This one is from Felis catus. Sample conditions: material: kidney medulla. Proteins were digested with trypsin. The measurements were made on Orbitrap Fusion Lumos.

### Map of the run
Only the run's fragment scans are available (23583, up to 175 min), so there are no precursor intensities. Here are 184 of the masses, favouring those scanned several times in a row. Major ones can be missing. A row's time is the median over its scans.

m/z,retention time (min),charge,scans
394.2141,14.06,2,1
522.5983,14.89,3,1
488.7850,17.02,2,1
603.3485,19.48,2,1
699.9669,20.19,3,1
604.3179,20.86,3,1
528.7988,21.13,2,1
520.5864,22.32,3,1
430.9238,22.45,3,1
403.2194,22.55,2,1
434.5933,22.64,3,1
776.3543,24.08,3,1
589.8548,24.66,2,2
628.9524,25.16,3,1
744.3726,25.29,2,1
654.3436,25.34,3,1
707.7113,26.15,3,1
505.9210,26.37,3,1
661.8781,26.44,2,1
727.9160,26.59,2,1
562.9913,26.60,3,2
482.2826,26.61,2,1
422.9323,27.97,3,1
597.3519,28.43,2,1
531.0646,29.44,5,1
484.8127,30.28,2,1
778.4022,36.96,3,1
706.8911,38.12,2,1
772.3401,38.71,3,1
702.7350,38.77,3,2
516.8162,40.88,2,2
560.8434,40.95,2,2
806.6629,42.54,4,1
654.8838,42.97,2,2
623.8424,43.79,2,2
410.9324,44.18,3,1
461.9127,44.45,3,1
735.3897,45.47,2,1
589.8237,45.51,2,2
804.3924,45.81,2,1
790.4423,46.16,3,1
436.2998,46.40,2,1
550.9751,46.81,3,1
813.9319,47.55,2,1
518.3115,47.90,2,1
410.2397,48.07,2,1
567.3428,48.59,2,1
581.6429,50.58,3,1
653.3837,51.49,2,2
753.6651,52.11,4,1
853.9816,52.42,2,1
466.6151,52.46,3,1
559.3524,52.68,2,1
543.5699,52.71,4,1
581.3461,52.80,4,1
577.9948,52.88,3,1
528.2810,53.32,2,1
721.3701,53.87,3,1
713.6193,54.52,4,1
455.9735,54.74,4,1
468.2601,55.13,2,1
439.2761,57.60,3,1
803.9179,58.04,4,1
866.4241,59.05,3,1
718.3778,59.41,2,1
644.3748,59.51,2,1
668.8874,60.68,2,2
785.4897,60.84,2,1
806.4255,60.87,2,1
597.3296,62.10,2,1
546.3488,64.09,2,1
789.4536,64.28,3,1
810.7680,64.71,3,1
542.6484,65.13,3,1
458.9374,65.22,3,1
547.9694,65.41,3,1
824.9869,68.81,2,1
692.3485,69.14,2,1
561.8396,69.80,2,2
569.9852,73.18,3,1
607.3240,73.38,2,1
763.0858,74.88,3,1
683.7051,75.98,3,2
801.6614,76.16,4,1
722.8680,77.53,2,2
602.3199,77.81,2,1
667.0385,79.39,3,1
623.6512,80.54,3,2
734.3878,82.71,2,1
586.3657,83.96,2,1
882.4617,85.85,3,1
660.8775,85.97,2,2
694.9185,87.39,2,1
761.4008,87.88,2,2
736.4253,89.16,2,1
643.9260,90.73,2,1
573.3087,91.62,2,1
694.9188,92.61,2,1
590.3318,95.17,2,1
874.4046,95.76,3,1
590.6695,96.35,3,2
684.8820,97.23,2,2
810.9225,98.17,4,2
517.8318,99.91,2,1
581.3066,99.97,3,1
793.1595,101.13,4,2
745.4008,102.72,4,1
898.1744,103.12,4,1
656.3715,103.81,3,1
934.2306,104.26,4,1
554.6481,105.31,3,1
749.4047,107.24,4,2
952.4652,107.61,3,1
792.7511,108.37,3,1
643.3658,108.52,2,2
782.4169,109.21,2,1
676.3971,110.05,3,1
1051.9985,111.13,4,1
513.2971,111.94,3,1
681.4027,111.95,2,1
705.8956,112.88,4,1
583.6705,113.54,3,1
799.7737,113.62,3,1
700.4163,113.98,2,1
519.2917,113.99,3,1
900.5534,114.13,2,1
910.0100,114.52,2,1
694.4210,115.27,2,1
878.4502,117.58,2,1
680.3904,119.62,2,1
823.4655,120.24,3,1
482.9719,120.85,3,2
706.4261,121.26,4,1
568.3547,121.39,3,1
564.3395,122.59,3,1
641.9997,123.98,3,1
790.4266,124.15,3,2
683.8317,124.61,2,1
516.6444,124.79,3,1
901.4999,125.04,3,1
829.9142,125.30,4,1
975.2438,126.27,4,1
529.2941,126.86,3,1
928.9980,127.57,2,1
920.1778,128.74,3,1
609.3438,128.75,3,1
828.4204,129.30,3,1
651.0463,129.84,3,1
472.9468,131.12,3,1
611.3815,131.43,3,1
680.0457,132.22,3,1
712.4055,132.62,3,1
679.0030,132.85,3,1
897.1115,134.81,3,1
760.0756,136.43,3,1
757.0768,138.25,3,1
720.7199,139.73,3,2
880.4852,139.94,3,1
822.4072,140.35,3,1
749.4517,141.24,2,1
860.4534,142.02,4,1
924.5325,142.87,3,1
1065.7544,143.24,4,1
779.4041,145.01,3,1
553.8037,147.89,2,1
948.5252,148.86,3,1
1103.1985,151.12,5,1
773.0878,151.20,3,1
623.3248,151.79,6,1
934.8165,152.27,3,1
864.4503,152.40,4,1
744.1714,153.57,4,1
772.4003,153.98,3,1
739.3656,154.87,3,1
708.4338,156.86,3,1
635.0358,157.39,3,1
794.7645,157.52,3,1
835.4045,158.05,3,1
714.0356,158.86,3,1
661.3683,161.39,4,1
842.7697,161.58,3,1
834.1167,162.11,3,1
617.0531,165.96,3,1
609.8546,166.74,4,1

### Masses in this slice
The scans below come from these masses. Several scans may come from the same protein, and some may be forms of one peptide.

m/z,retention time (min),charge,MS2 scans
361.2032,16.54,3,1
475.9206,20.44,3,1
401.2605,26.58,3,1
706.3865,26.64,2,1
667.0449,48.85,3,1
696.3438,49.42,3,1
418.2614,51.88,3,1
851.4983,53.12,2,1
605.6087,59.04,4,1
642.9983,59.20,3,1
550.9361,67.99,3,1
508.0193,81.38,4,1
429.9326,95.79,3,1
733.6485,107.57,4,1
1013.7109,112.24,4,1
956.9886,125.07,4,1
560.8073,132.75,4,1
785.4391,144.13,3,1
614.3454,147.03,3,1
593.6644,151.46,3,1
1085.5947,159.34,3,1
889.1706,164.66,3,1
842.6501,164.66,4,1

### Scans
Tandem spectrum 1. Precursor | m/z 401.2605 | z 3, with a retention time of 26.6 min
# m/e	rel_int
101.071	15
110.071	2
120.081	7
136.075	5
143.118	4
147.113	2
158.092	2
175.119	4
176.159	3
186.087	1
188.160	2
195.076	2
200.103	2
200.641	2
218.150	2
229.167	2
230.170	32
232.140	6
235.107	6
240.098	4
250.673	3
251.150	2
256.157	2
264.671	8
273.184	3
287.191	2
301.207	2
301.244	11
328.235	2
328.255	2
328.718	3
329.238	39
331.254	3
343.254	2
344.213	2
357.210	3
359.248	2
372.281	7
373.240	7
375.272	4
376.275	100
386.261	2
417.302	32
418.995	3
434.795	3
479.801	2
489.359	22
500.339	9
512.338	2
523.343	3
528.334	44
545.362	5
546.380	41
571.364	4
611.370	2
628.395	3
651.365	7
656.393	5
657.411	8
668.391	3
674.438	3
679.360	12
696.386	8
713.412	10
Sequence: [TMT6plex]-VAQQGLK[TMT6plex]
Assignment confidence: firm, 98%
Source protein: Fatty acid synthase (FASN, A0ABI7YDG3)
What each peak is:
* 101.071 = imm Q
* 158.092 = internal QG-CO
* 186.087 = internal QG
* 200.103 = internal AQ
* 230.170 = whole tag
* 301.244 = a1
* 329.238 = b1
* 359.248 = y1-NH3
* 372.281 = a2
* 376.275 = y1
* 489.359 = y2
* 500.339 = a3
* 528.334 = b3
* 546.380 = y3
* 628.395 = a4
* 656.393 = b4
* 657.411 = y4-NH3
* 674.438 = y4
* 696.386 = b5-NH3
* 713.412 = b5

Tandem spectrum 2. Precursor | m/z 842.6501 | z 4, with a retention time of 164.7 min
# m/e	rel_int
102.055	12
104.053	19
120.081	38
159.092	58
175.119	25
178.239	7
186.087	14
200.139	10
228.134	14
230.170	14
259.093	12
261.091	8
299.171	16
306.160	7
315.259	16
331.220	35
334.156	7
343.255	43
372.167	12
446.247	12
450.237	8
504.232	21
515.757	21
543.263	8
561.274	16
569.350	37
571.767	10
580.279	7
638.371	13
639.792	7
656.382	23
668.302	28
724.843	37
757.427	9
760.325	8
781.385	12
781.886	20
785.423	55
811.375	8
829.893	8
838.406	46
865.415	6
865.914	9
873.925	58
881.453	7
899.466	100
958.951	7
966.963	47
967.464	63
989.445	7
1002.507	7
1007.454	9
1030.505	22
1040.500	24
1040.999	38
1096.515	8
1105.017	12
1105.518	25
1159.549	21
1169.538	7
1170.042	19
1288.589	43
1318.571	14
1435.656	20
Sequence: [TMT6plex]-LPESENMEEFWANLIGGVDMVTDDDRR
Assignment confidence: firm, 99%
Source protein: Fatty acid synthase (FASN, A0ABI7YDG3)
What each peak is:
* 102.055 = imm E
* 104.053 = imm M
* 120.081 = imm F
* 159.092 = imm W
* 175.119 = y1
* 186.087 = internal AN
* 200.139 = internal NL-CO
* 228.134 = internal NL
* 230.170 = whole tag
* 259.093 = internal EE
* 261.091 = internal ME
* 299.171 = internal ANL
* 306.160 = internal FW-CO
* 315.259 = a1
* 331.220 = y2
* 334.156 = internal FW
* 343.255 = b1
* 372.167 = internal WAN
* 446.247 = y3
* 504.232 = y8++
* 543.263 = y4-H2O
* 561.274 = y4
* 569.350 = b3
* 638.371 = b4-H2O
* 639.792 = y11++
* 656.382 = b4
* 668.302 = y12++
* 724.843 = y13++
* 757.427 = a5
* 760.325 = y6-NH3
* 781.385 = y14++
* 781.886 = y14++ M+1
* 785.423 = b5
* 829.893 = y15-NH3++
* 838.406 = y15++
* 865.415 = y16-NH3++
* 865.914 = y16-NH3++ M+1
* 873.925 = y16++
* 881.453 = b6-H2O
* 899.466 = b6
* 966.963 = y17++
* 967.464 = y17++ M+1
* 989.445 = y8-H2O
* 1002.507 = a7
* 1007.454 = y8
* 1030.505 = b7
* 1040.500 = y18++
* 1040.999 = y18++ M+1
* 1096.515 = y19-NH3++
* 1105.017 = y19++
* 1105.518 = y19++ M+1
* 1159.549 = b8
* 1169.538 = y20++
* 1170.042 = y20++ M+1
* 1288.589 = b9
* 1318.571 = y12-NH3
* 1435.656 = b10

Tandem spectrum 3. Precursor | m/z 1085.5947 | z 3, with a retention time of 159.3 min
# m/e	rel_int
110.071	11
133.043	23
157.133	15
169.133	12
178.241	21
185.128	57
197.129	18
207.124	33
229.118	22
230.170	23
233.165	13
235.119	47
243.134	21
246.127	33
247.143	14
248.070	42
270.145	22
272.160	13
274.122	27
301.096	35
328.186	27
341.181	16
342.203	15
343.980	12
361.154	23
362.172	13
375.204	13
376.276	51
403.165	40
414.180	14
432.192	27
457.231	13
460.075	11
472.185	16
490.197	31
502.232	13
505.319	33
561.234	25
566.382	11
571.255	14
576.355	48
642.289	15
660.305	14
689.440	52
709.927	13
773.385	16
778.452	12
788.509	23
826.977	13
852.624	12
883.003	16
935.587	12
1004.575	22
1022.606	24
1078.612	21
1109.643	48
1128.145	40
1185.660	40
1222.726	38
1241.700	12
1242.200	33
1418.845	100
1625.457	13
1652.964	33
Sequence: IASC[Carbamidomethyl]LEVLDVFLNQPHPVLSSFVLAEK[TMT6plex]
Assignment confidence: firm, 99%
Source protein: Fatty acid synthase (FASN, A0ABI7YDG3)
What each peak is:
* 110.071 = imm H
* 133.043 = imm C(cam)
* 157.133 = a2
* 169.133 = internal PV-CO
* 185.128 = b2
* 197.129 = internal PV
* 207.124 = internal PH-CO
* 229.118 = internal EV
* 230.170 = whole tag
* 235.119 = internal PH
* 243.134 = internal LE
* 246.127 = internal C[Carbamidomethyl]L-CO
* 247.143 = internal VF
* 248.070 = internal SC[Carbamidomethyl]
* 272.160 = b3
* 274.122 = internal C[Carbamidomethyl]L
* 328.186 = internal VLD
* 342.203 = internal LEV
* 361.154 = internal SC[Carbamidomethyl]L
* 362.172 = internal DVF
* 375.204 = internal FLN
* 376.276 = y1
* 403.165 = internal C[Carbamidomethyl]LE
* 414.180 = b4-H2O
* 432.192 = b4
* 457.231 = internal EVLD
* 490.197 = internal SC[Carbamidomethyl]LE
* 502.232 = internal C[Carbamidomethyl]LEV
* 505.319 = y2
* 576.355 = y3
* 689.440 = y4
* 709.927 = y11++
* 773.385 = b7
* 778.452 = y12++
* 788.509 = y5
* 826.977 = y13++
* 1004.575 = y16++
* 1022.606 = y7
* 1109.643 = y8
* 1222.726 = y9
* 1241.700 = y20++
* 1242.200 = y20++ M+1
* 1418.845 = y11
* 1652.964 = y13

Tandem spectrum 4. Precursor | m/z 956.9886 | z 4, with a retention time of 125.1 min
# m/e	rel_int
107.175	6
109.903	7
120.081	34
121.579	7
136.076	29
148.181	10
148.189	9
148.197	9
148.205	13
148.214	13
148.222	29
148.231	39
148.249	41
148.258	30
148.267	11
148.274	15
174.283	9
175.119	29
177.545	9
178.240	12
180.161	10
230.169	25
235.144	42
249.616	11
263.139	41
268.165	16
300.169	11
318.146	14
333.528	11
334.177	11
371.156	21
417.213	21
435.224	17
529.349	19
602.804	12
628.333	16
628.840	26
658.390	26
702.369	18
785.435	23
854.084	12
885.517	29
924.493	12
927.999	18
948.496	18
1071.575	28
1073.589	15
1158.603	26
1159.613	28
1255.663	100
Sequence: VYATILNAGTNTDGC[Carbamidomethyl]K[TMT6plex]EQGVTFPSGEVQEQLIR
Assignment confidence: good, 90%
Source protein: Fatty acid synthase (FASN, A0ABI7YDG3)
What each peak is:
* 120.081 = imm F
* 136.076 = imm Y
* 175.119 = y1
* 230.169 = whole tag
* 235.144 = a2
* 263.139 = b2
* 334.177 = b3
* 371.156 = internal PSGE
* 417.213 = b4-H2O
* 435.224 = b4
* 529.349 = y4
* 628.333 = y11++
* 658.390 = y5
* 885.517 = y7
* 1071.575 = y9
* 1158.603 = y10
* 1159.613 = y10 M+1
* 1255.663 = y11

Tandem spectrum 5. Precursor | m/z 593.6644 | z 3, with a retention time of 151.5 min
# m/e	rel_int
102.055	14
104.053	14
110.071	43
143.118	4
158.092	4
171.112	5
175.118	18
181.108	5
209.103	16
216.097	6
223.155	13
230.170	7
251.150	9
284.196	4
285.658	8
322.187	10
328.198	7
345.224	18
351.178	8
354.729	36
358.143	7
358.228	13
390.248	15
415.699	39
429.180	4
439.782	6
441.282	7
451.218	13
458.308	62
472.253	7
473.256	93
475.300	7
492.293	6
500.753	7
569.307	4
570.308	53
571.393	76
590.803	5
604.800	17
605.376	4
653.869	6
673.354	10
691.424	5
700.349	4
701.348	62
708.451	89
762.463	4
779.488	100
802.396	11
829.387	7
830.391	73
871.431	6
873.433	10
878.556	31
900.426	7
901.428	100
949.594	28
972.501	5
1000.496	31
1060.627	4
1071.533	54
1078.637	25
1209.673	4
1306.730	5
Sequence: [TMT6plex]-QDPMEAVAHILGIR
Assignment confidence: firm, 99%
Source protein: Fatty acid synthase (FASN, A0ABI7YDG3)
What each peak is:
* 102.055 = imm E
* 104.053 = imm M
* 110.071 = imm H
* 143.118 = internal AV-CO
* 158.092 = y1-NH3
* 171.112 = internal AV
* 175.118 = y1
* 181.108 = internal AH-CO
* 209.103 = internal AH
* 223.155 = internal HI-CO
* 230.170 = whole tag
* 251.150 = internal HI
* 284.196 = internal ILG
* 322.187 = internal AHI
* 328.198 = y3-NH3
* 345.224 = y3
* 354.729 = y6++
* 358.143 = internal PME
* 358.228 = b1
* 390.248 = y7++
* 429.180 = internal PMEA
* 439.782 = y8++
* 441.282 = y4-NH3
* 458.308 = y4
* 473.256 = b2
* 475.300 = y9++
* 570.308 = b3
* 571.393 = y5
* 604.800 = b9++
* 653.869 = y12++
* 673.354 = a4
* 691.424 = y6-NH3
* 701.348 = b4
* 708.451 = y6
* 762.463 = y7-NH3
* 779.488 = y7
* 802.396 = a5
* 830.391 = b5
* 873.433 = a6
* 878.556 = y8
* 901.428 = b6
* 949.594 = y9
* 972.501 = a7
* 1000.496 = b7
* 1060.627 = y10-H2O
* 1071.533 = b8
* 1078.637 = y10
* 1209.673 = y11
* 1306.730 = y12

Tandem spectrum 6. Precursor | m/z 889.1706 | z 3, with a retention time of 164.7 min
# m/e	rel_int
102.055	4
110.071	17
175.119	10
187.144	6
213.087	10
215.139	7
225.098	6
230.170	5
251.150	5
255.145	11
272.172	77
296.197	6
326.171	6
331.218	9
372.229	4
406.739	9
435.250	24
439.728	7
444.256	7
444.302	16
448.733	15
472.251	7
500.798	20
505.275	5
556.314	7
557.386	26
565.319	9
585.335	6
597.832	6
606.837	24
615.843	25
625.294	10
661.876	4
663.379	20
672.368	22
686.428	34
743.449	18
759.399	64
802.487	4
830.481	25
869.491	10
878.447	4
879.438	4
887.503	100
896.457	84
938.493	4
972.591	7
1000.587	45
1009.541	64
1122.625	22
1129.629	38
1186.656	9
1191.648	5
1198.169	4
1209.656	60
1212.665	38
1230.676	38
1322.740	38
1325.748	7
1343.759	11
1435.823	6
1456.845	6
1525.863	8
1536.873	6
Sequence: [TMT6plex]-TLLEGSGLETILSIIHSSLAEPR
Assignment confidence: firm, 99%
Source protein: Fatty acid synthase (FASN, A0ABI7YDG3)
What each peak is:
* 102.055 = imm E
* 110.071 = imm H
* 175.119 = y1
* 187.144 = internal TI-CO
* 215.139 = internal TI
* 225.098 = internal HS
* 230.170 = whole tag
* 251.150 = internal IH
* 255.145 = y2-NH3
* 272.172 = y2
* 331.218 = b1
* 439.728 = y8-H2O++
* 444.302 = b2
* 448.733 = y8++
* 472.251 = y4
* 505.275 = y9++
* 557.386 = b3
* 585.335 = y5
* 661.876 = y12++
* 672.368 = y6
* 686.428 = b4
* 743.449 = b5
* 759.399 = y7
* 802.487 = a6
* 830.481 = b6
* 869.491 = b7-H2O
* 878.447 = y8-H2O
* 879.438 = y8-NH3
* 887.503 = b7
* 896.457 = y8
* 972.591 = a8
* 1000.587 = b8
* 1009.541 = y9
* 1122.625 = y10
* 1129.629 = b9
* 1191.648 = y11-H2O
* 1209.656 = y11
* 1212.665 = b10-H2O
* 1230.676 = b10
* 1322.740 = y12
* 1325.748 = b11-H2O
* 1343.759 = b11
* 1435.823 = y13
* 1456.845 = b12
* 1525.863 = b13-H2O
* 1536.873 = y14

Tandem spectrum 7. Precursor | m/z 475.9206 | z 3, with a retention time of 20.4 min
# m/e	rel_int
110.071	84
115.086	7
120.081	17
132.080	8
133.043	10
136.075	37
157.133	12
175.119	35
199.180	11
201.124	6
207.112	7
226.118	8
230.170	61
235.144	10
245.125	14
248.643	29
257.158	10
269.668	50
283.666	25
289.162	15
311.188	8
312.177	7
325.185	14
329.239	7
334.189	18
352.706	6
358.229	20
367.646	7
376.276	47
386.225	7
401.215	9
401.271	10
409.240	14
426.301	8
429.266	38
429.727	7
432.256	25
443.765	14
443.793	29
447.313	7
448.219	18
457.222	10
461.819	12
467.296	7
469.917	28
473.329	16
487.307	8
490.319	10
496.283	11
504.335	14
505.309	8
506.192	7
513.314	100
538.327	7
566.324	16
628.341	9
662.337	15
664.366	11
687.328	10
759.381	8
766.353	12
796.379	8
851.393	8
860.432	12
Sequence: [TMT6plex]-QAHTMDPQLR
Assignment confidence: firm, 99%
Source protein: Fatty acid synthase (FASN, A0ABI7YDG3)
What each peak is:
* 110.071 = imm H
* 175.119 = y1
* 226.118 = internal PQ
* 230.170 = whole tag
* 257.158 = y4++
* 283.666 = b3++
* 325.185 = b4-H2O++
* 334.189 = b4++
* 358.229 = b1
* 401.271 = a2
* 429.266 = b2
* 448.219 = b6-H2O++
* 457.222 = b6++
* 469.917 = parent-H2O+++
* 496.283 = y4-NH3
* 513.314 = y4
* 538.327 = a3
* 566.324 = b3
* 628.341 = y5
* 759.381 = y6
* 860.432 = y7

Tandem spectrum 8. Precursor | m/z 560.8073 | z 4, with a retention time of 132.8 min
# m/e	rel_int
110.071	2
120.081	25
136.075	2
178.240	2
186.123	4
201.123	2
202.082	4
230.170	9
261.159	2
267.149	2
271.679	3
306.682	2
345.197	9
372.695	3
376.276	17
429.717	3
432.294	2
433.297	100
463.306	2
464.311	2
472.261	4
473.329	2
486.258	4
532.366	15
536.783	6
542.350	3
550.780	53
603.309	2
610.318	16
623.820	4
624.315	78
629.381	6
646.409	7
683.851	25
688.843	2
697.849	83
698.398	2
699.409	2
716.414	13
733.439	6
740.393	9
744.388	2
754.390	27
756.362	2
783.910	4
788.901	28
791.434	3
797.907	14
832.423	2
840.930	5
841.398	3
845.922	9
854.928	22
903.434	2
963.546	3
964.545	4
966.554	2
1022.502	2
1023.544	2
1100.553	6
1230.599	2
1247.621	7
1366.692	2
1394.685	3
Sequence: [TMT6plex]-DQRDNLEFFLSNVGK[TMT6plex]
Assignment confidence: firm, 99%
Source protein: Fatty acid synthase (FASN, A0ABI7YDG3)
What each peak is:
* 120.081 = imm F
* 201.123 = internal LS
* 202.082 = internal SN
* 230.170 = whole tag
* 261.159 = internal FL
* 345.197 = b1
* 372.695 = b4++
* 376.276 = y1
* 429.717 = b5++
* 433.297 = y2
* 486.258 = b6++
* 532.366 = y3
* 550.780 = b7++
* 624.315 = b8++
* 629.381 = y4-NH3
* 646.409 = y4
* 688.843 = b9-H2O++
* 697.849 = b9++
* 716.414 = y5-NH3
* 733.439 = y5
* 744.388 = b4
* 754.390 = b10++
* 788.901 = b11-H2O++
* 797.907 = b11++
* 841.398 = b5-NH3
* 845.922 = b12-H2O++
* 854.928 = b12++
* 1100.553 = b7
* 1230.599 = b8-NH3
* 1247.621 = b8
* 1366.692 = a9
* 1394.685 = b9

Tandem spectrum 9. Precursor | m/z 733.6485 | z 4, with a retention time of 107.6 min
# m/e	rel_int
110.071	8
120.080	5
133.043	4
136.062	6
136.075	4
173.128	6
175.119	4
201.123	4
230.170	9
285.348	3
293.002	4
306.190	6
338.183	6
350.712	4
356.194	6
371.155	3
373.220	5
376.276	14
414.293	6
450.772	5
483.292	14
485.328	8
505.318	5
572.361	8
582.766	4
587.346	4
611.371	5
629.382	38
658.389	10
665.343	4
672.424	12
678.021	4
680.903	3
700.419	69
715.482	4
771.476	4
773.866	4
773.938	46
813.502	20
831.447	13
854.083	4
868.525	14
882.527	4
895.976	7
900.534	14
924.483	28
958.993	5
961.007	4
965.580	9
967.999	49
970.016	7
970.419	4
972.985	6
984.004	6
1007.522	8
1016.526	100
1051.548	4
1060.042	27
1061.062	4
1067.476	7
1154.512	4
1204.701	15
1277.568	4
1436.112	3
Sequence: [TMT6plex]-ALASGALSPSGEDGERPAAPPLATLPTR
Assignment confidence: firm, 99%
Source protein: Myosin light chain kinase, smooth muscle (MYLK, A0ABI7XTJ0)
What each peak is:
* 173.128 = internal LS-CO
* 175.119 = y1
* 201.123 = internal LS
* 230.170 = whole tag
* 356.194 = y3-NH3
* 371.155 = internal PSGE
* 373.220 = y3
* 414.293 = b2
* 483.292 = y9++
* 485.328 = b3
* 572.361 = b4
* 587.346 = y5
* 611.371 = b5-H2O
* 629.382 = b5
* 658.389 = y6
* 672.424 = a6
* 678.021 = y20+++
* 680.903 = y13++
* 700.419 = b6
* 771.476 = y7
* 773.938 = y15++
* 813.502 = b7
* 831.447 = y16++
* 868.525 = y8
* 882.527 = b8-H2O
* 895.976 = y17++
* 900.534 = b8
* 924.483 = y18++
* 958.993 = y19-H2O++
* 965.580 = y9
* 967.999 = y19++
* 984.004 = b19++
* 1007.522 = y20-H2O++
* 1016.526 = y20++
* 1060.042 = y21++
* 1204.701 = y12

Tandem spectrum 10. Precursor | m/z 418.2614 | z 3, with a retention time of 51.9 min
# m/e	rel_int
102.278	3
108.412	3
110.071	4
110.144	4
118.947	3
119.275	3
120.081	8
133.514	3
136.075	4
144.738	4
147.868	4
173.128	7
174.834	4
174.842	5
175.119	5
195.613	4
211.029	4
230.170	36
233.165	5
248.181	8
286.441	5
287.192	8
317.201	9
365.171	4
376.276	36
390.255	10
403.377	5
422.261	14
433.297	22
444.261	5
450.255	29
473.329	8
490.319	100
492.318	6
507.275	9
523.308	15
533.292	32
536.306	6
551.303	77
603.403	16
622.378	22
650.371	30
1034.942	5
Sequence: [TMT6plex]-GYTVLGGK[TMT6plex]
Assignment confidence: firm, 99%
Source protein: Fatty acid synthase (FASN, A0ABI7YDG3)
What each peak is:
* 136.075 = imm Y
* 230.170 = whole tag
* 287.192 = b1
* 376.276 = y1
* 422.261 = a2
* 433.297 = y2
* 450.255 = b2
* 490.319 = y3
* 523.308 = a3
* 533.292 = b3-H2O
* 551.303 = b3
* 603.403 = y4
* 622.378 = a4
* 650.371 = b4

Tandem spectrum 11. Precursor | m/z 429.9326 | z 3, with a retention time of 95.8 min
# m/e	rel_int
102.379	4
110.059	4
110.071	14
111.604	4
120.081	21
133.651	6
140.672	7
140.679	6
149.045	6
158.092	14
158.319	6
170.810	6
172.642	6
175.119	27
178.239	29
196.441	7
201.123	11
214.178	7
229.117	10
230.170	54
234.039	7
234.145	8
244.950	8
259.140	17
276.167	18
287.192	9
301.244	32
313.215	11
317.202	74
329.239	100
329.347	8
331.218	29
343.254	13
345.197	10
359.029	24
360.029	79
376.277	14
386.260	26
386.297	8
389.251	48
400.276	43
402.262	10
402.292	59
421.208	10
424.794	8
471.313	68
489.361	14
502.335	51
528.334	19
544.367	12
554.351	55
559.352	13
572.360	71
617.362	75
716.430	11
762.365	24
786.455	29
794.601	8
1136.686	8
Sequence: [TMT6plex]-VAATVDLITR
Assignment confidence: firm, 99%
Source protein: Fatty acid synthase (FASN, A0ABI7YDG3)
What each peak is:
* 158.092 = y1-NH3
* 175.119 = y1
* 201.123 = internal TV
* 229.117 = internal DL
* 230.170 = whole tag
* 259.140 = y2-NH3
* 276.167 = y2
* 301.244 = a1
* 329.239 = b1
* 389.251 = y3
* 400.276 = b2
* 471.313 = b3
* 502.335 = y4
* 544.367 = a4
* 554.351 = b4-H2O
* 572.360 = b4
* 617.362 = y5
* 716.430 = y6
* 786.455 = b6

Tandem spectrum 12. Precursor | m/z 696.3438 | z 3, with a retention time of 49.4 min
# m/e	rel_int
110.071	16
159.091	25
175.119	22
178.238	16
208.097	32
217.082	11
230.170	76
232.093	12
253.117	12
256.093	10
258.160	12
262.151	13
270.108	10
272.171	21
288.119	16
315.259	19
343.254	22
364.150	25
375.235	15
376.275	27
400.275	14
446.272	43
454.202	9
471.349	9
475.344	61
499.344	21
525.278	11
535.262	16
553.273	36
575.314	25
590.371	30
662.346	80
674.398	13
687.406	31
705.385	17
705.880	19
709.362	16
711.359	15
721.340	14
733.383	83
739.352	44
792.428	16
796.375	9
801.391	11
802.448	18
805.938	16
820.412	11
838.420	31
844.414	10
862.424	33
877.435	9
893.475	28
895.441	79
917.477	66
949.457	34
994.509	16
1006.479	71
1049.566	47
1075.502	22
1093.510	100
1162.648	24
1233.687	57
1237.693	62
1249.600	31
Sequence: GTHTGVWVGVSGSEASEALSR
Assignment confidence: firm, 99%
Source protein: Fatty acid synthase (FASN, A0ABI7YDG3)
What each peak is:
* 110.071 = imm H
* 159.091 = imm W
* 175.119 = y1
* 217.082 = internal SE
* 232.093 = internal SGS
* 262.151 = y2
* 270.108 = internal SEA-H2O
* 288.119 = internal SEA
* 375.235 = y3
* 446.272 = y4
* 454.202 = b5
* 525.278 = a6
* 535.262 = b6-H2O
* 553.273 = b6
* 575.314 = y5
* 662.346 = y6
* 711.359 = a7
* 721.340 = b7-H2O
* 733.383 = y7
* 739.352 = b7
* 820.412 = b8-H2O
* 838.420 = b8
* 844.414 = y8-H2O
* 862.424 = y8
* 877.435 = b9-H2O
* 895.441 = b9
* 949.457 = y9
* 994.509 = b10
* 1006.479 = y10
* 1075.502 = y11-H2O
* 1093.510 = y11
* 1249.600 = y13

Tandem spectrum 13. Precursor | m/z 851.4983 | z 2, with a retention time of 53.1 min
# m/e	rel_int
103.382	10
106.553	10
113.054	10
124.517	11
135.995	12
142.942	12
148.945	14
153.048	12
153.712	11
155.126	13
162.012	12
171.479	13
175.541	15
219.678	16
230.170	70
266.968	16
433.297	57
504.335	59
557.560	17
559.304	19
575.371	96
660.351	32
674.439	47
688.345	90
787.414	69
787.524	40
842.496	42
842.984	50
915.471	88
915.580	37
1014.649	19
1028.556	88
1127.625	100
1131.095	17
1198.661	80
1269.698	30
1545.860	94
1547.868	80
Sequence: [TMT6plex]-GGSQEVQLVAAGK[TMT6plex]
Assignment confidence: firm, 99%
Source protein: Fatty acid synthase (FASN, A0ABI7YDG3)
What each peak is:
* 230.170 = whole tag
* 433.297 = y2
* 504.335 = y3
* 559.304 = b4
* 575.371 = y4
* 660.351 = a5
* 674.439 = y5
* 688.345 = b5
* 787.414 = b6
* 787.524 = y6
* 842.496 = parent-H2O++
* 842.984 = parent-NH3++
* 915.471 = b7
* 915.580 = y7
* 1014.649 = y8
* 1028.556 = b8
* 1127.625 = b9
* 1198.661 = b10
* 1269.698 = b11

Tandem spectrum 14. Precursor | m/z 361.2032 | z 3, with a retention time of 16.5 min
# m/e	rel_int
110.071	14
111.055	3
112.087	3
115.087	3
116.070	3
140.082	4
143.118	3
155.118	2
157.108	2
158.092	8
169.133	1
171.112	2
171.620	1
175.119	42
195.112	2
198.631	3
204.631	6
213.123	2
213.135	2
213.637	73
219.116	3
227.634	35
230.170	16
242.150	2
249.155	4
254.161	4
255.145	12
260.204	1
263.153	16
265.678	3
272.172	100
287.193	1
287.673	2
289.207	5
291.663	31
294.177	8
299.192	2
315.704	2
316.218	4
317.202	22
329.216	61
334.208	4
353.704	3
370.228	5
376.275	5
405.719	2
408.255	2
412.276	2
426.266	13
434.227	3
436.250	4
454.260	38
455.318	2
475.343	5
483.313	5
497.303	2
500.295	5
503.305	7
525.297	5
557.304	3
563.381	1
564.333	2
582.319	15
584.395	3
Sequence: [TMT6plex]-SHAGLDPR
Assignment confidence: firm, 99%
Source protein: Fatty acid synthase (FASN, A0ABI7YDG3)
What each peak is:
* 110.071 = imm H
* 112.087 = imm R-NH3
* 143.118 = internal GL-CO
* 157.108 = y1-H2O
* 158.092 = y1-NH3
* 171.112 = internal GL
* 175.119 = y1
* 227.634 = b2++
* 230.170 = whole tag
* 242.150 = internal AGL
* 254.161 = y2-H2O
* 255.145 = y2-NH3
* 263.153 = b3++
* 272.172 = y2
* 289.207 = a1
* 291.663 = b4++
* 317.202 = b1
* 405.719 = b6++
* 426.266 = a2
* 436.250 = b2-H2O
* 454.260 = b2
* 497.303 = a3
* 525.297 = b3
* 557.304 = y5
* 582.319 = b4

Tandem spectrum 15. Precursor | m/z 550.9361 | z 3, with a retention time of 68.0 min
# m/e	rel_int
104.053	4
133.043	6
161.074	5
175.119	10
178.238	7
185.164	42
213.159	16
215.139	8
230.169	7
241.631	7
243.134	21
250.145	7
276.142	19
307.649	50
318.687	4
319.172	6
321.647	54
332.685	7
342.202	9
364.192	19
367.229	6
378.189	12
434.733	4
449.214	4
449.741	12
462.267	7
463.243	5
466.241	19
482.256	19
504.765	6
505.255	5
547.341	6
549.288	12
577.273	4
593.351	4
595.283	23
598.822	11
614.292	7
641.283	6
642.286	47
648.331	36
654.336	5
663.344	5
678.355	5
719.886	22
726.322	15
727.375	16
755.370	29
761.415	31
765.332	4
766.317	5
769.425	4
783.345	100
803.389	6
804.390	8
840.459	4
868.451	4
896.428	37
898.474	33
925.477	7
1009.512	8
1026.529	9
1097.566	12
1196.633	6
Sequence: [TMT6plex]-HDC[Carbamidomethyl]LLGMEFSGR
Assignment confidence: firm, 99%
Source protein: Fatty acid synthase (FASN, A0ABI7YDG3)
What each peak is:
* 104.053 = imm M
* 133.043 = imm C(cam)
* 175.119 = y1
* 230.169 = whole tag
* 241.631 = b2++
* 319.172 = y3
* 321.647 = b3++
* 367.229 = b1
* 378.189 = b4++
* 434.733 = b5++
* 449.214 = y4-NH3
* 463.243 = b6++
* 466.241 = y4
* 482.256 = b2
* 505.255 = y9++
* 577.273 = y5-H2O
* 595.283 = y5
* 614.292 = a3
* 642.286 = b3
* 726.322 = y6
* 727.375 = a4
* 755.370 = b4
* 765.332 = y7-H2O
* 766.317 = y7-NH3
* 783.345 = y7
* 840.459 = a5
* 868.451 = b5
* 896.428 = y8
* 925.477 = b6
* 1009.512 = y9

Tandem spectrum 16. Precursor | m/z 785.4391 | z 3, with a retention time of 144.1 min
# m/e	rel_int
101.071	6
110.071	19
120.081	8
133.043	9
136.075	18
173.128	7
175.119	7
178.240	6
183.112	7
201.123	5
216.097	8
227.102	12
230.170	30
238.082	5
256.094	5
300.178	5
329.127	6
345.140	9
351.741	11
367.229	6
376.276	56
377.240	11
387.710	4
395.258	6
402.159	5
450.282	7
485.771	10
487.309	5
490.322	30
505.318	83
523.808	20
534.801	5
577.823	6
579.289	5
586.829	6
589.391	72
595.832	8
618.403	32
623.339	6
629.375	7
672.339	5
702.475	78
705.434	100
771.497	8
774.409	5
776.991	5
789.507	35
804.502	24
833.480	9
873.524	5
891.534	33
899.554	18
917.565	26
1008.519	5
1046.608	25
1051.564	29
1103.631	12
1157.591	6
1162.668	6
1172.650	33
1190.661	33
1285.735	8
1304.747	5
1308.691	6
Sequence: [TMT6plex]-FIVLSQEGSLC[Carbamidomethyl]SVSIEK[TMT6plex]
Assignment confidence: firm, 99%
Source protein: Myosin light chain kinase, smooth muscle (MYLK, A0ABI7XTJ0)
What each peak is:
* 101.071 = imm Q
* 120.081 = imm F
* 133.043 = imm C(cam)
* 173.128 = internal LS-CO
* 183.112 = internal LS-H2O
* 201.123 = internal LS
* 216.097 = internal SQ
* 230.170 = whole tag
* 345.140 = internal SQE
* 376.276 = y1
* 377.240 = b1
* 402.159 = internal SQEG
* 487.309 = y2-H2O
* 490.322 = b2
* 505.318 = y2
* 589.391 = b3
* 618.403 = y3
* 702.475 = b4
* 705.434 = y4
* 771.497 = b5-H2O
* 789.507 = b5
* 804.502 = y5
* 873.524 = y6-H2O
* 891.534 = y6
* 899.554 = b6-H2O
* 917.565 = b6
* 1046.608 = b7
* 1051.564 = y7
* 1103.631 = b8
* 1162.668 = a9
* 1172.650 = b9-H2O
* 1190.661 = b9
* 1285.735 = b10-H2O
* 1308.691 = y10

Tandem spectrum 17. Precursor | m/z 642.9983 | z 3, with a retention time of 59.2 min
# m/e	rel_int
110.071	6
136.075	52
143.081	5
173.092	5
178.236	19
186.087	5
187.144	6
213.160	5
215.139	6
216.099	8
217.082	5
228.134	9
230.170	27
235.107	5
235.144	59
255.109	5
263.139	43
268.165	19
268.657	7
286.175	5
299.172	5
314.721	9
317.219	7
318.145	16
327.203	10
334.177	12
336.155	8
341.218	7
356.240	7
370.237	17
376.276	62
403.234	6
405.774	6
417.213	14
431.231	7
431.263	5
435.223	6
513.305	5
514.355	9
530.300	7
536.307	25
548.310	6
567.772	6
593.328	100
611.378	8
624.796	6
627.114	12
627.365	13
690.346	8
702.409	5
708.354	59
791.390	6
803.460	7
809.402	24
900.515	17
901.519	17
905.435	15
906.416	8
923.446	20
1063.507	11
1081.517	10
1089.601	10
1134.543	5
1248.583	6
Against scan 4, the neutral mass is about 1897.95 Da lighter. The peaks in common include scan 4's b2, b3 and b4.
Sequence: VYATILNAGTNTDGC[Carbamidomethyl]K[TMT6plex]
Assignment confidence: firm, 99%
Source protein: Fatty acid synthase (FASN, A0ABI7YDG3)
What each peak is:
* 136.075 = imm Y
* 173.092 = internal AT
* 186.087 = internal NA
* 187.144 = internal TI-CO
* 215.139 = internal TI
* 216.099 = internal TN
* 217.082 = internal TD
* 228.134 = internal LN
* 230.170 = whole tag
* 235.107 = internal YA
* 235.144 = a2
* 263.139 = b2
* 268.165 = internal ATI-H2O
* 268.657 = y2++
* 286.175 = internal ATI
* 299.172 = internal LNA
* 318.145 = internal YAT-H2O
* 334.177 = b3
* 336.155 = internal YAT
* 341.218 = internal ILN
* 376.276 = y1
* 417.213 = b4-H2O
* 435.223 = b4
* 530.300 = b5-H2O
* 536.307 = y2
* 548.310 = b5
* 567.772 = y9-H2O++
* 593.328 = y3
* 624.796 = y10-H2O++
* 690.346 = y11++
* 708.354 = y4
* 791.390 = y5-H2O
* 809.402 = y5
* 905.435 = y6-H2O
* 906.416 = y6-NH3
* 923.446 = y6
* 1063.507 = y8-H2O
* 1081.517 = y8
* 1134.543 = y9-H2O
* 1248.583 = y10-H2O

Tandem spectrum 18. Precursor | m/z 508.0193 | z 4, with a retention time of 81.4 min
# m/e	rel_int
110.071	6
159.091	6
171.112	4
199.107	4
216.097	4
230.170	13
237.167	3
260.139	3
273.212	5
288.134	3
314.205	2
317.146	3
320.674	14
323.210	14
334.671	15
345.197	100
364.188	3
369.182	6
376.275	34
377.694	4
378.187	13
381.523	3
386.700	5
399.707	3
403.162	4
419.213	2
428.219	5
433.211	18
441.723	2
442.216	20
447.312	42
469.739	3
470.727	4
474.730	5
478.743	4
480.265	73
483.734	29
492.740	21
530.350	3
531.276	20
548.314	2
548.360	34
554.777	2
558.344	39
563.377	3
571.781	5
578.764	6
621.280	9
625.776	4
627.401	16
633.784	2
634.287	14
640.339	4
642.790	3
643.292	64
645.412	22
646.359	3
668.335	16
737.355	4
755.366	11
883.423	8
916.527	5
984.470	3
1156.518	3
Sequence: [TMT6plex]-WDHSQTWDVPTAK[TMT6plex]
Assignment confidence: good, 95%
Source protein: Fatty acid synthase (FASN, A0ABI7YDG3)
What each peak is:
* 110.071 = imm H
* 159.091 = imm W
* 171.112 = internal PT-CO
* 199.107 = internal PT
* 216.097 = internal SQ
* 230.170 = whole tag
* 260.139 = internal TW-CO
* 288.134 = internal TW
* 314.205 = y4-H2O++
* 317.146 = internal SQT
* 323.210 = y4++
* 334.671 = b3++
* 369.182 = b4-H2O++
* 376.275 = y1
* 378.187 = b4++
* 403.162 = internal TWD
* 433.211 = b5-H2O++
* 442.216 = b5++
* 447.312 = y2
* 483.734 = b6-H2O++
* 492.740 = b6++
* 530.350 = y3-H2O
* 531.276 = b2
* 548.360 = y3
* 627.401 = y4-H2O
* 634.287 = b8-H2O++
* 640.339 = a3
* 643.292 = b8++
* 645.412 = y4
* 668.335 = b3
* 737.355 = b4-H2O
* 755.366 = b4
* 883.423 = b5
* 984.470 = b6

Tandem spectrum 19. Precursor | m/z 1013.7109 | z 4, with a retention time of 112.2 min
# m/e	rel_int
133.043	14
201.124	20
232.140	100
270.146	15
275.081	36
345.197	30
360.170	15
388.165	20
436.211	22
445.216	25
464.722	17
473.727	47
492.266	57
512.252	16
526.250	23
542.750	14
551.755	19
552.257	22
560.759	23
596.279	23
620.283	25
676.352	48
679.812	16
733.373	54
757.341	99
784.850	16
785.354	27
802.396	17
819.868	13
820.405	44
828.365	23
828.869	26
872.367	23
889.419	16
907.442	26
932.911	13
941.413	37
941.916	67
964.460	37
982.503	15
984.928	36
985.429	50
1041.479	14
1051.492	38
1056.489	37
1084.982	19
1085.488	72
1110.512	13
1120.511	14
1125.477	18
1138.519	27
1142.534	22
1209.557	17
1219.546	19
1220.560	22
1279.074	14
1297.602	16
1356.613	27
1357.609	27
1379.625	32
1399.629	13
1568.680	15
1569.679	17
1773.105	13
Sequence: [TMT6plex]-DFPSGSSGSSASTVC[Carbamidomethyl]NISISPESPDHYLADHC[Carbamidomethyl]IDGR
Assignment confidence: firm, 99%
Source protein: Fatty acid synthase (FASN, A0ABI7YDG3)
What each peak is:
* 133.043 = imm C(cam)
* 201.124 = internal TV
* 232.140 = y2
* 275.081 = internal C[Carbamidomethyl]N
* 345.197 = b1
* 388.165 = internal C[Carbamidomethyl]NI
* 492.266 = b2
* 620.283 = y5
* 676.352 = b4
* 733.373 = b5
* 757.341 = y6
* 784.850 = y13++
* 785.354 = y13++ M+1
* 802.396 = b6-H2O
* 820.405 = b6
* 828.365 = y14++
* 828.869 = y14++ M+1
* 872.367 = y7
* 889.419 = b7-H2O
* 907.442 = b7
* 941.413 = y16++
* 941.916 = y16++ M+1
* 964.460 = b8
* 984.928 = y17++
* 985.429 = y17++ M+1
* 1041.479 = y18++
* 1051.492 = b9
* 1056.489 = y9
* 1084.982 = y19++
* 1120.511 = b10-H2O
* 1138.519 = b10
* 1209.557 = b11
* 1219.546 = y10
* 1356.613 = y11
* 1357.609 = y11 M+1
* 1379.625 = b13-H2O
* 1568.680 = y13
* 1569.679 = y13 M+1

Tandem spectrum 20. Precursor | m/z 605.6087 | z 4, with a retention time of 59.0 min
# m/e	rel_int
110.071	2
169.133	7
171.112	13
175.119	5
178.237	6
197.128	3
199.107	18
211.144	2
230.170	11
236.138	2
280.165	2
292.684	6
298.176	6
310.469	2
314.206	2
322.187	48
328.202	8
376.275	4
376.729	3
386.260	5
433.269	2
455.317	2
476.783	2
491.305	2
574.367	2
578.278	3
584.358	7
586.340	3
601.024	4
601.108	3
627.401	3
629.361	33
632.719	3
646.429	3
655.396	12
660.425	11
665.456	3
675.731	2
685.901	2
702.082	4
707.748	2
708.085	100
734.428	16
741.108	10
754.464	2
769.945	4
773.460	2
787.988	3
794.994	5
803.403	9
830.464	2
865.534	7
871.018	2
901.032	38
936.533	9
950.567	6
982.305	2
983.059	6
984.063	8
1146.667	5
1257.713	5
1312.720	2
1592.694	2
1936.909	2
Sequence: TPVPEK[TMT6plex]APLPK[TMT6plex]PATPDFR
Assignment confidence: firm, 99%
Source protein: Myosin light chain kinase, smooth muscle (MYLK, A0ABI7XTJ0)
What each peak is:
* 169.133 = internal PV-CO
* 171.112 = a2
* 175.119 = y1
* 197.128 = internal PV
* 199.107 = b2
* 211.144 = internal PL
* 230.170 = whole tag
* 280.165 = b3-H2O
* 298.176 = b3
* 322.187 = y2
* 455.317 = internal PK[TMT6plex]
* 476.783 = b7++
* 584.358 = internal PEK[TMT6plex]
* 601.108 = parent-H2O++++
* 627.401 = internal K[TMT6plex]PAT
* 629.361 = y9++
* 632.719 = y13+++
* 655.396 = internal PEK[TMT6plex]A
* 665.456 = internal PLPK[TMT6plex]
* 675.731 = y14+++
* 685.901 = y10++
* 708.085 = y15+++
* 734.428 = y11++
* 741.108 = y16+++
* 769.945 = y12++
* 773.460 = y17+++
* 803.403 = y7
* 865.534 = internal PEK[TMT6plex]APL
* 1257.713 = y9

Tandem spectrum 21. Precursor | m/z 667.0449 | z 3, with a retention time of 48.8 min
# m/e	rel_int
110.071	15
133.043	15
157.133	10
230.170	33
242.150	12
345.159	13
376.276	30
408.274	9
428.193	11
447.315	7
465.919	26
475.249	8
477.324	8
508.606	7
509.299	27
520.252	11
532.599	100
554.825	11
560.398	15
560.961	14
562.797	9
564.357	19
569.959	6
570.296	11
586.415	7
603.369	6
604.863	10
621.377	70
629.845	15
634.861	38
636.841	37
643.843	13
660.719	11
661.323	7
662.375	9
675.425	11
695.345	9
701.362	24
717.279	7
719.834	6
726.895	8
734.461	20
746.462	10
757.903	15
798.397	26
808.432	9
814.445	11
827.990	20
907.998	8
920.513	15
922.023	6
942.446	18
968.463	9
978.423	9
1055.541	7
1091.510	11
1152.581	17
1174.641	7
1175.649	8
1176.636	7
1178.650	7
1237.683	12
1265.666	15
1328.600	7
Sequence: ALC[Carbamidomethyl]PSRQEPLLIGSTK[TMT6plex]
Assignment confidence: firm, 99%
Source protein: Fatty acid synthase (FASN, A0ABI7YDG3)
What each peak is:
* 133.043 = imm C(cam)
* 157.133 = a2
* 230.170 = whole tag
* 345.159 = b3
* 376.276 = y1
* 477.324 = y2
* 520.252 = b9++
* 564.357 = y3
* 603.369 = y4-H2O
* 621.377 = y4
* 695.345 = internal PSRQEP
* 734.461 = y5
* 827.990 = y13++
* 907.998 = y14++
* 942.446 = b8
* 1152.581 = b10
* 1265.666 = b11

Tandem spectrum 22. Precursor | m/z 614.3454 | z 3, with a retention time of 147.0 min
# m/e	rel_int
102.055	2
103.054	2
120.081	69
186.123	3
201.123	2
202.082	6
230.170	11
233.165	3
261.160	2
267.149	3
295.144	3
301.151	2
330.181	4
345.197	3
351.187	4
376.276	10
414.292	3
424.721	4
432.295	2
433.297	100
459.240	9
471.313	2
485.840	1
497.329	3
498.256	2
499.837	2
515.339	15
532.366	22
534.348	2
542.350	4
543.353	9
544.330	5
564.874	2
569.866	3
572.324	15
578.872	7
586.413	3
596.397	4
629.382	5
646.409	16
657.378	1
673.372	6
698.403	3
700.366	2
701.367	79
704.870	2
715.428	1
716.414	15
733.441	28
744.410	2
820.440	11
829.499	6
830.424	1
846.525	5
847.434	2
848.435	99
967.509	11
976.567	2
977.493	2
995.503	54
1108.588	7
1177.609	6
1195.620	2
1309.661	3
Relative to scan 8, this peptide measures about 399.19 Da lighter. Shared peaks include scan 8's b1, y1, y2, y3, y4 and y5. Shifted by that mass: that scan's b7 to 701.367 (b4 here), b8 to 848.435 (b5 here), b9 to 995.503 (b6 here).
Sequence: [TMT6plex]-DNLEFFLSNVGK[TMT6plex]
Assignment confidence: firm, 99%
Source protein: Fatty acid synthase (FASN, A0ABI7YDG3)
What each peak is:
* 102.055 = imm E
* 120.081 = imm F
* 201.123 = internal LS
* 202.082 = internal SN
* 230.170 = whole tag
* 233.165 = internal FL-CO
* 261.160 = internal FL
* 267.149 = internal FF-CO
* 295.144 = internal FF
* 301.151 = internal SNV
* 345.197 = b1
* 376.276 = y1
* 433.297 = y2
* 459.240 = b2
* 515.339 = y3-NH3
* 532.366 = y3
* 544.330 = a3
* 572.324 = b3
* 629.382 = y4-NH3
* 646.409 = y4
* 673.372 = a4
* 701.367 = b4
* 715.428 = y5-H2O
* 716.414 = y5-NH3
* 733.441 = y5
* 820.440 = a5
* 829.499 = y6-NH3
* 830.424 = b5-H2O
* 846.525 = y6
* 848.435 = b5
* 967.509 = a6
* 976.567 = y7-NH3
* 977.493 = b6-H2O
* 995.503 = b6
* 1108.588 = b7
* 1177.609 = b8-H2O
* 1195.620 = b8
* 1309.661 = b9

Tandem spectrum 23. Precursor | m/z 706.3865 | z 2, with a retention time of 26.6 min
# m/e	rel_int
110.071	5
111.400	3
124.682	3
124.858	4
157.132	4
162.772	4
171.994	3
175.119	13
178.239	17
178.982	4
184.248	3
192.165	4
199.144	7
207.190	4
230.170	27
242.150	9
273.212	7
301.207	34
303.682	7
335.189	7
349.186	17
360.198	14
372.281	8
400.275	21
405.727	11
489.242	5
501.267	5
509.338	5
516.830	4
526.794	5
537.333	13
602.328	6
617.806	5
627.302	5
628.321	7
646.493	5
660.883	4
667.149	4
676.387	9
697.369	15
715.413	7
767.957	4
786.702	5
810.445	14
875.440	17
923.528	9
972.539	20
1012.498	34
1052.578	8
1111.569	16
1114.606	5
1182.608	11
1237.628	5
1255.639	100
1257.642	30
Sequence: [TMT6plex]-AVHC[Carbamidomethyl]LLEQGR
Assignment confidence: firm, 99%
Source protein: Fatty acid synthase (FASN, A0ABI7YDG3)
What each peak is:
* 110.071 = imm H
* 175.119 = y1
* 230.170 = whole tag
* 273.212 = a1
* 301.207 = b1
* 360.198 = y3
* 372.281 = a2
* 400.275 = b2
* 405.727 = b5++
* 489.242 = y4
* 509.338 = a3
* 526.794 = b7++
* 537.333 = b3
* 602.328 = y5
* 697.369 = b4
* 715.413 = y6
* 810.445 = b5
* 875.440 = y7
* 923.528 = b6
* 1012.498 = y8
* 1052.578 = b7
* 1111.569 = y9

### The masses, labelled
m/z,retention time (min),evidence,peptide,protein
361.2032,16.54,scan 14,[TMT6plex]-SHAGLDPR,FASN
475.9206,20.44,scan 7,[TMT6plex]-QAHTMDPQLR,FASN
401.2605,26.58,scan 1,[TMT6plex]-VAQQGLK[TMT6plex],FASN
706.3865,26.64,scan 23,[TMT6plex]-AVHC[Carbamidomethyl]LLEQGR,FASN
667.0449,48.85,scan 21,ALC[Carbamidomethyl]PSRQEPLLIGSTK[TMT6plex],FASN
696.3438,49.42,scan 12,GTHTGVWVGVSGSEASEALSR,FASN
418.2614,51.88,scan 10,[TMT6plex]-GYTVLGGK[TMT6plex],FASN
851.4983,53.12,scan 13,[TMT6plex]-GGSQEVQLVAAGK[TMT6plex],FASN
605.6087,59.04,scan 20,TPVPEK[TMT6plex]APLPK[TMT6plex]PATPDFR,MYLK
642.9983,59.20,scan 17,VYATILNAGTNTDGC[Carbamidomethyl]K[TMT6plex],FASN
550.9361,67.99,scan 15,[TMT6plex]-HDC[Carbamidomethyl]LLGMEFSGR,FASN
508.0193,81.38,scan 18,[TMT6plex]-WDHSQTWDVPTAK[TMT6plex],FASN
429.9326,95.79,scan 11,[TMT6plex]-VAATVDLITR,FASN
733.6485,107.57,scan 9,[TMT6plex]-ALASGALSPSGEDGERPAAPPLATLPTR,MYLK
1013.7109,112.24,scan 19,[TMT6plex]-DFPSGSSGSSASTVC[Carbamidomethyl]NISISPESPDHYLADHC[Carbamidomethyl]IDGR,FASN
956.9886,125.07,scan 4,VYATILNAGTNTDGC[Carbamidomethyl]K[TMT6plex]EQGVTFPSGEVQEQLIR,FASN
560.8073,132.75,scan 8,[TMT6plex]-DQRDNLEFFLSNVGK[TMT6plex],FASN
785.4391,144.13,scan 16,[TMT6plex]-FIVLSQEGSLC[Carbamidomethyl]SVSIEK[TMT6plex],MYLK
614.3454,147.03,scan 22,[TMT6plex]-DNLEFFLSNVGK[TMT6plex],FASN
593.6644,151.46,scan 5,[TMT6plex]-QDPMEAVAHILGIR,FASN
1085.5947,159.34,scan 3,IASC[Carbamidomethyl]LEVLDVFLNQPHPVLSSFVLAEK[TMT6plex],FASN
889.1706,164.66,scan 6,[TMT6plex]-TLLEGSGLETILSIIHSSLAEPR,FASN
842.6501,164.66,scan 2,[TMT6plex]-LPESENMEEFWANLIGGVDMVTDDDRR,FASN

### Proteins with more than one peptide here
- Scans 1, 2, 3, 4, 5, 6, 7, 8, 10, 11, 12, 13, 14, 15, 17, 18, 19, 21, 22 and 23: 20 peptides of Fatty acid synthase (FASN, A0ABI7YDG3). These scans cover residues 166-192, 224-233, 255-275, 395-427, 464-479, 586-595, 622-642, 941-955, 989-1037, 1307-1313, 1750-1761, 2243-2269, 2281-2294, 2554-2571 and 2640-2662 of its 2668 residues.
- Scans 9, 16 and 20: 3 peptides of Myosin light chain kinase, smooth muscle (MYLK, A0ABI7XTJ0). These scans cover residues 369-396, 976-993 and 1274-1290 of its 2047 residues.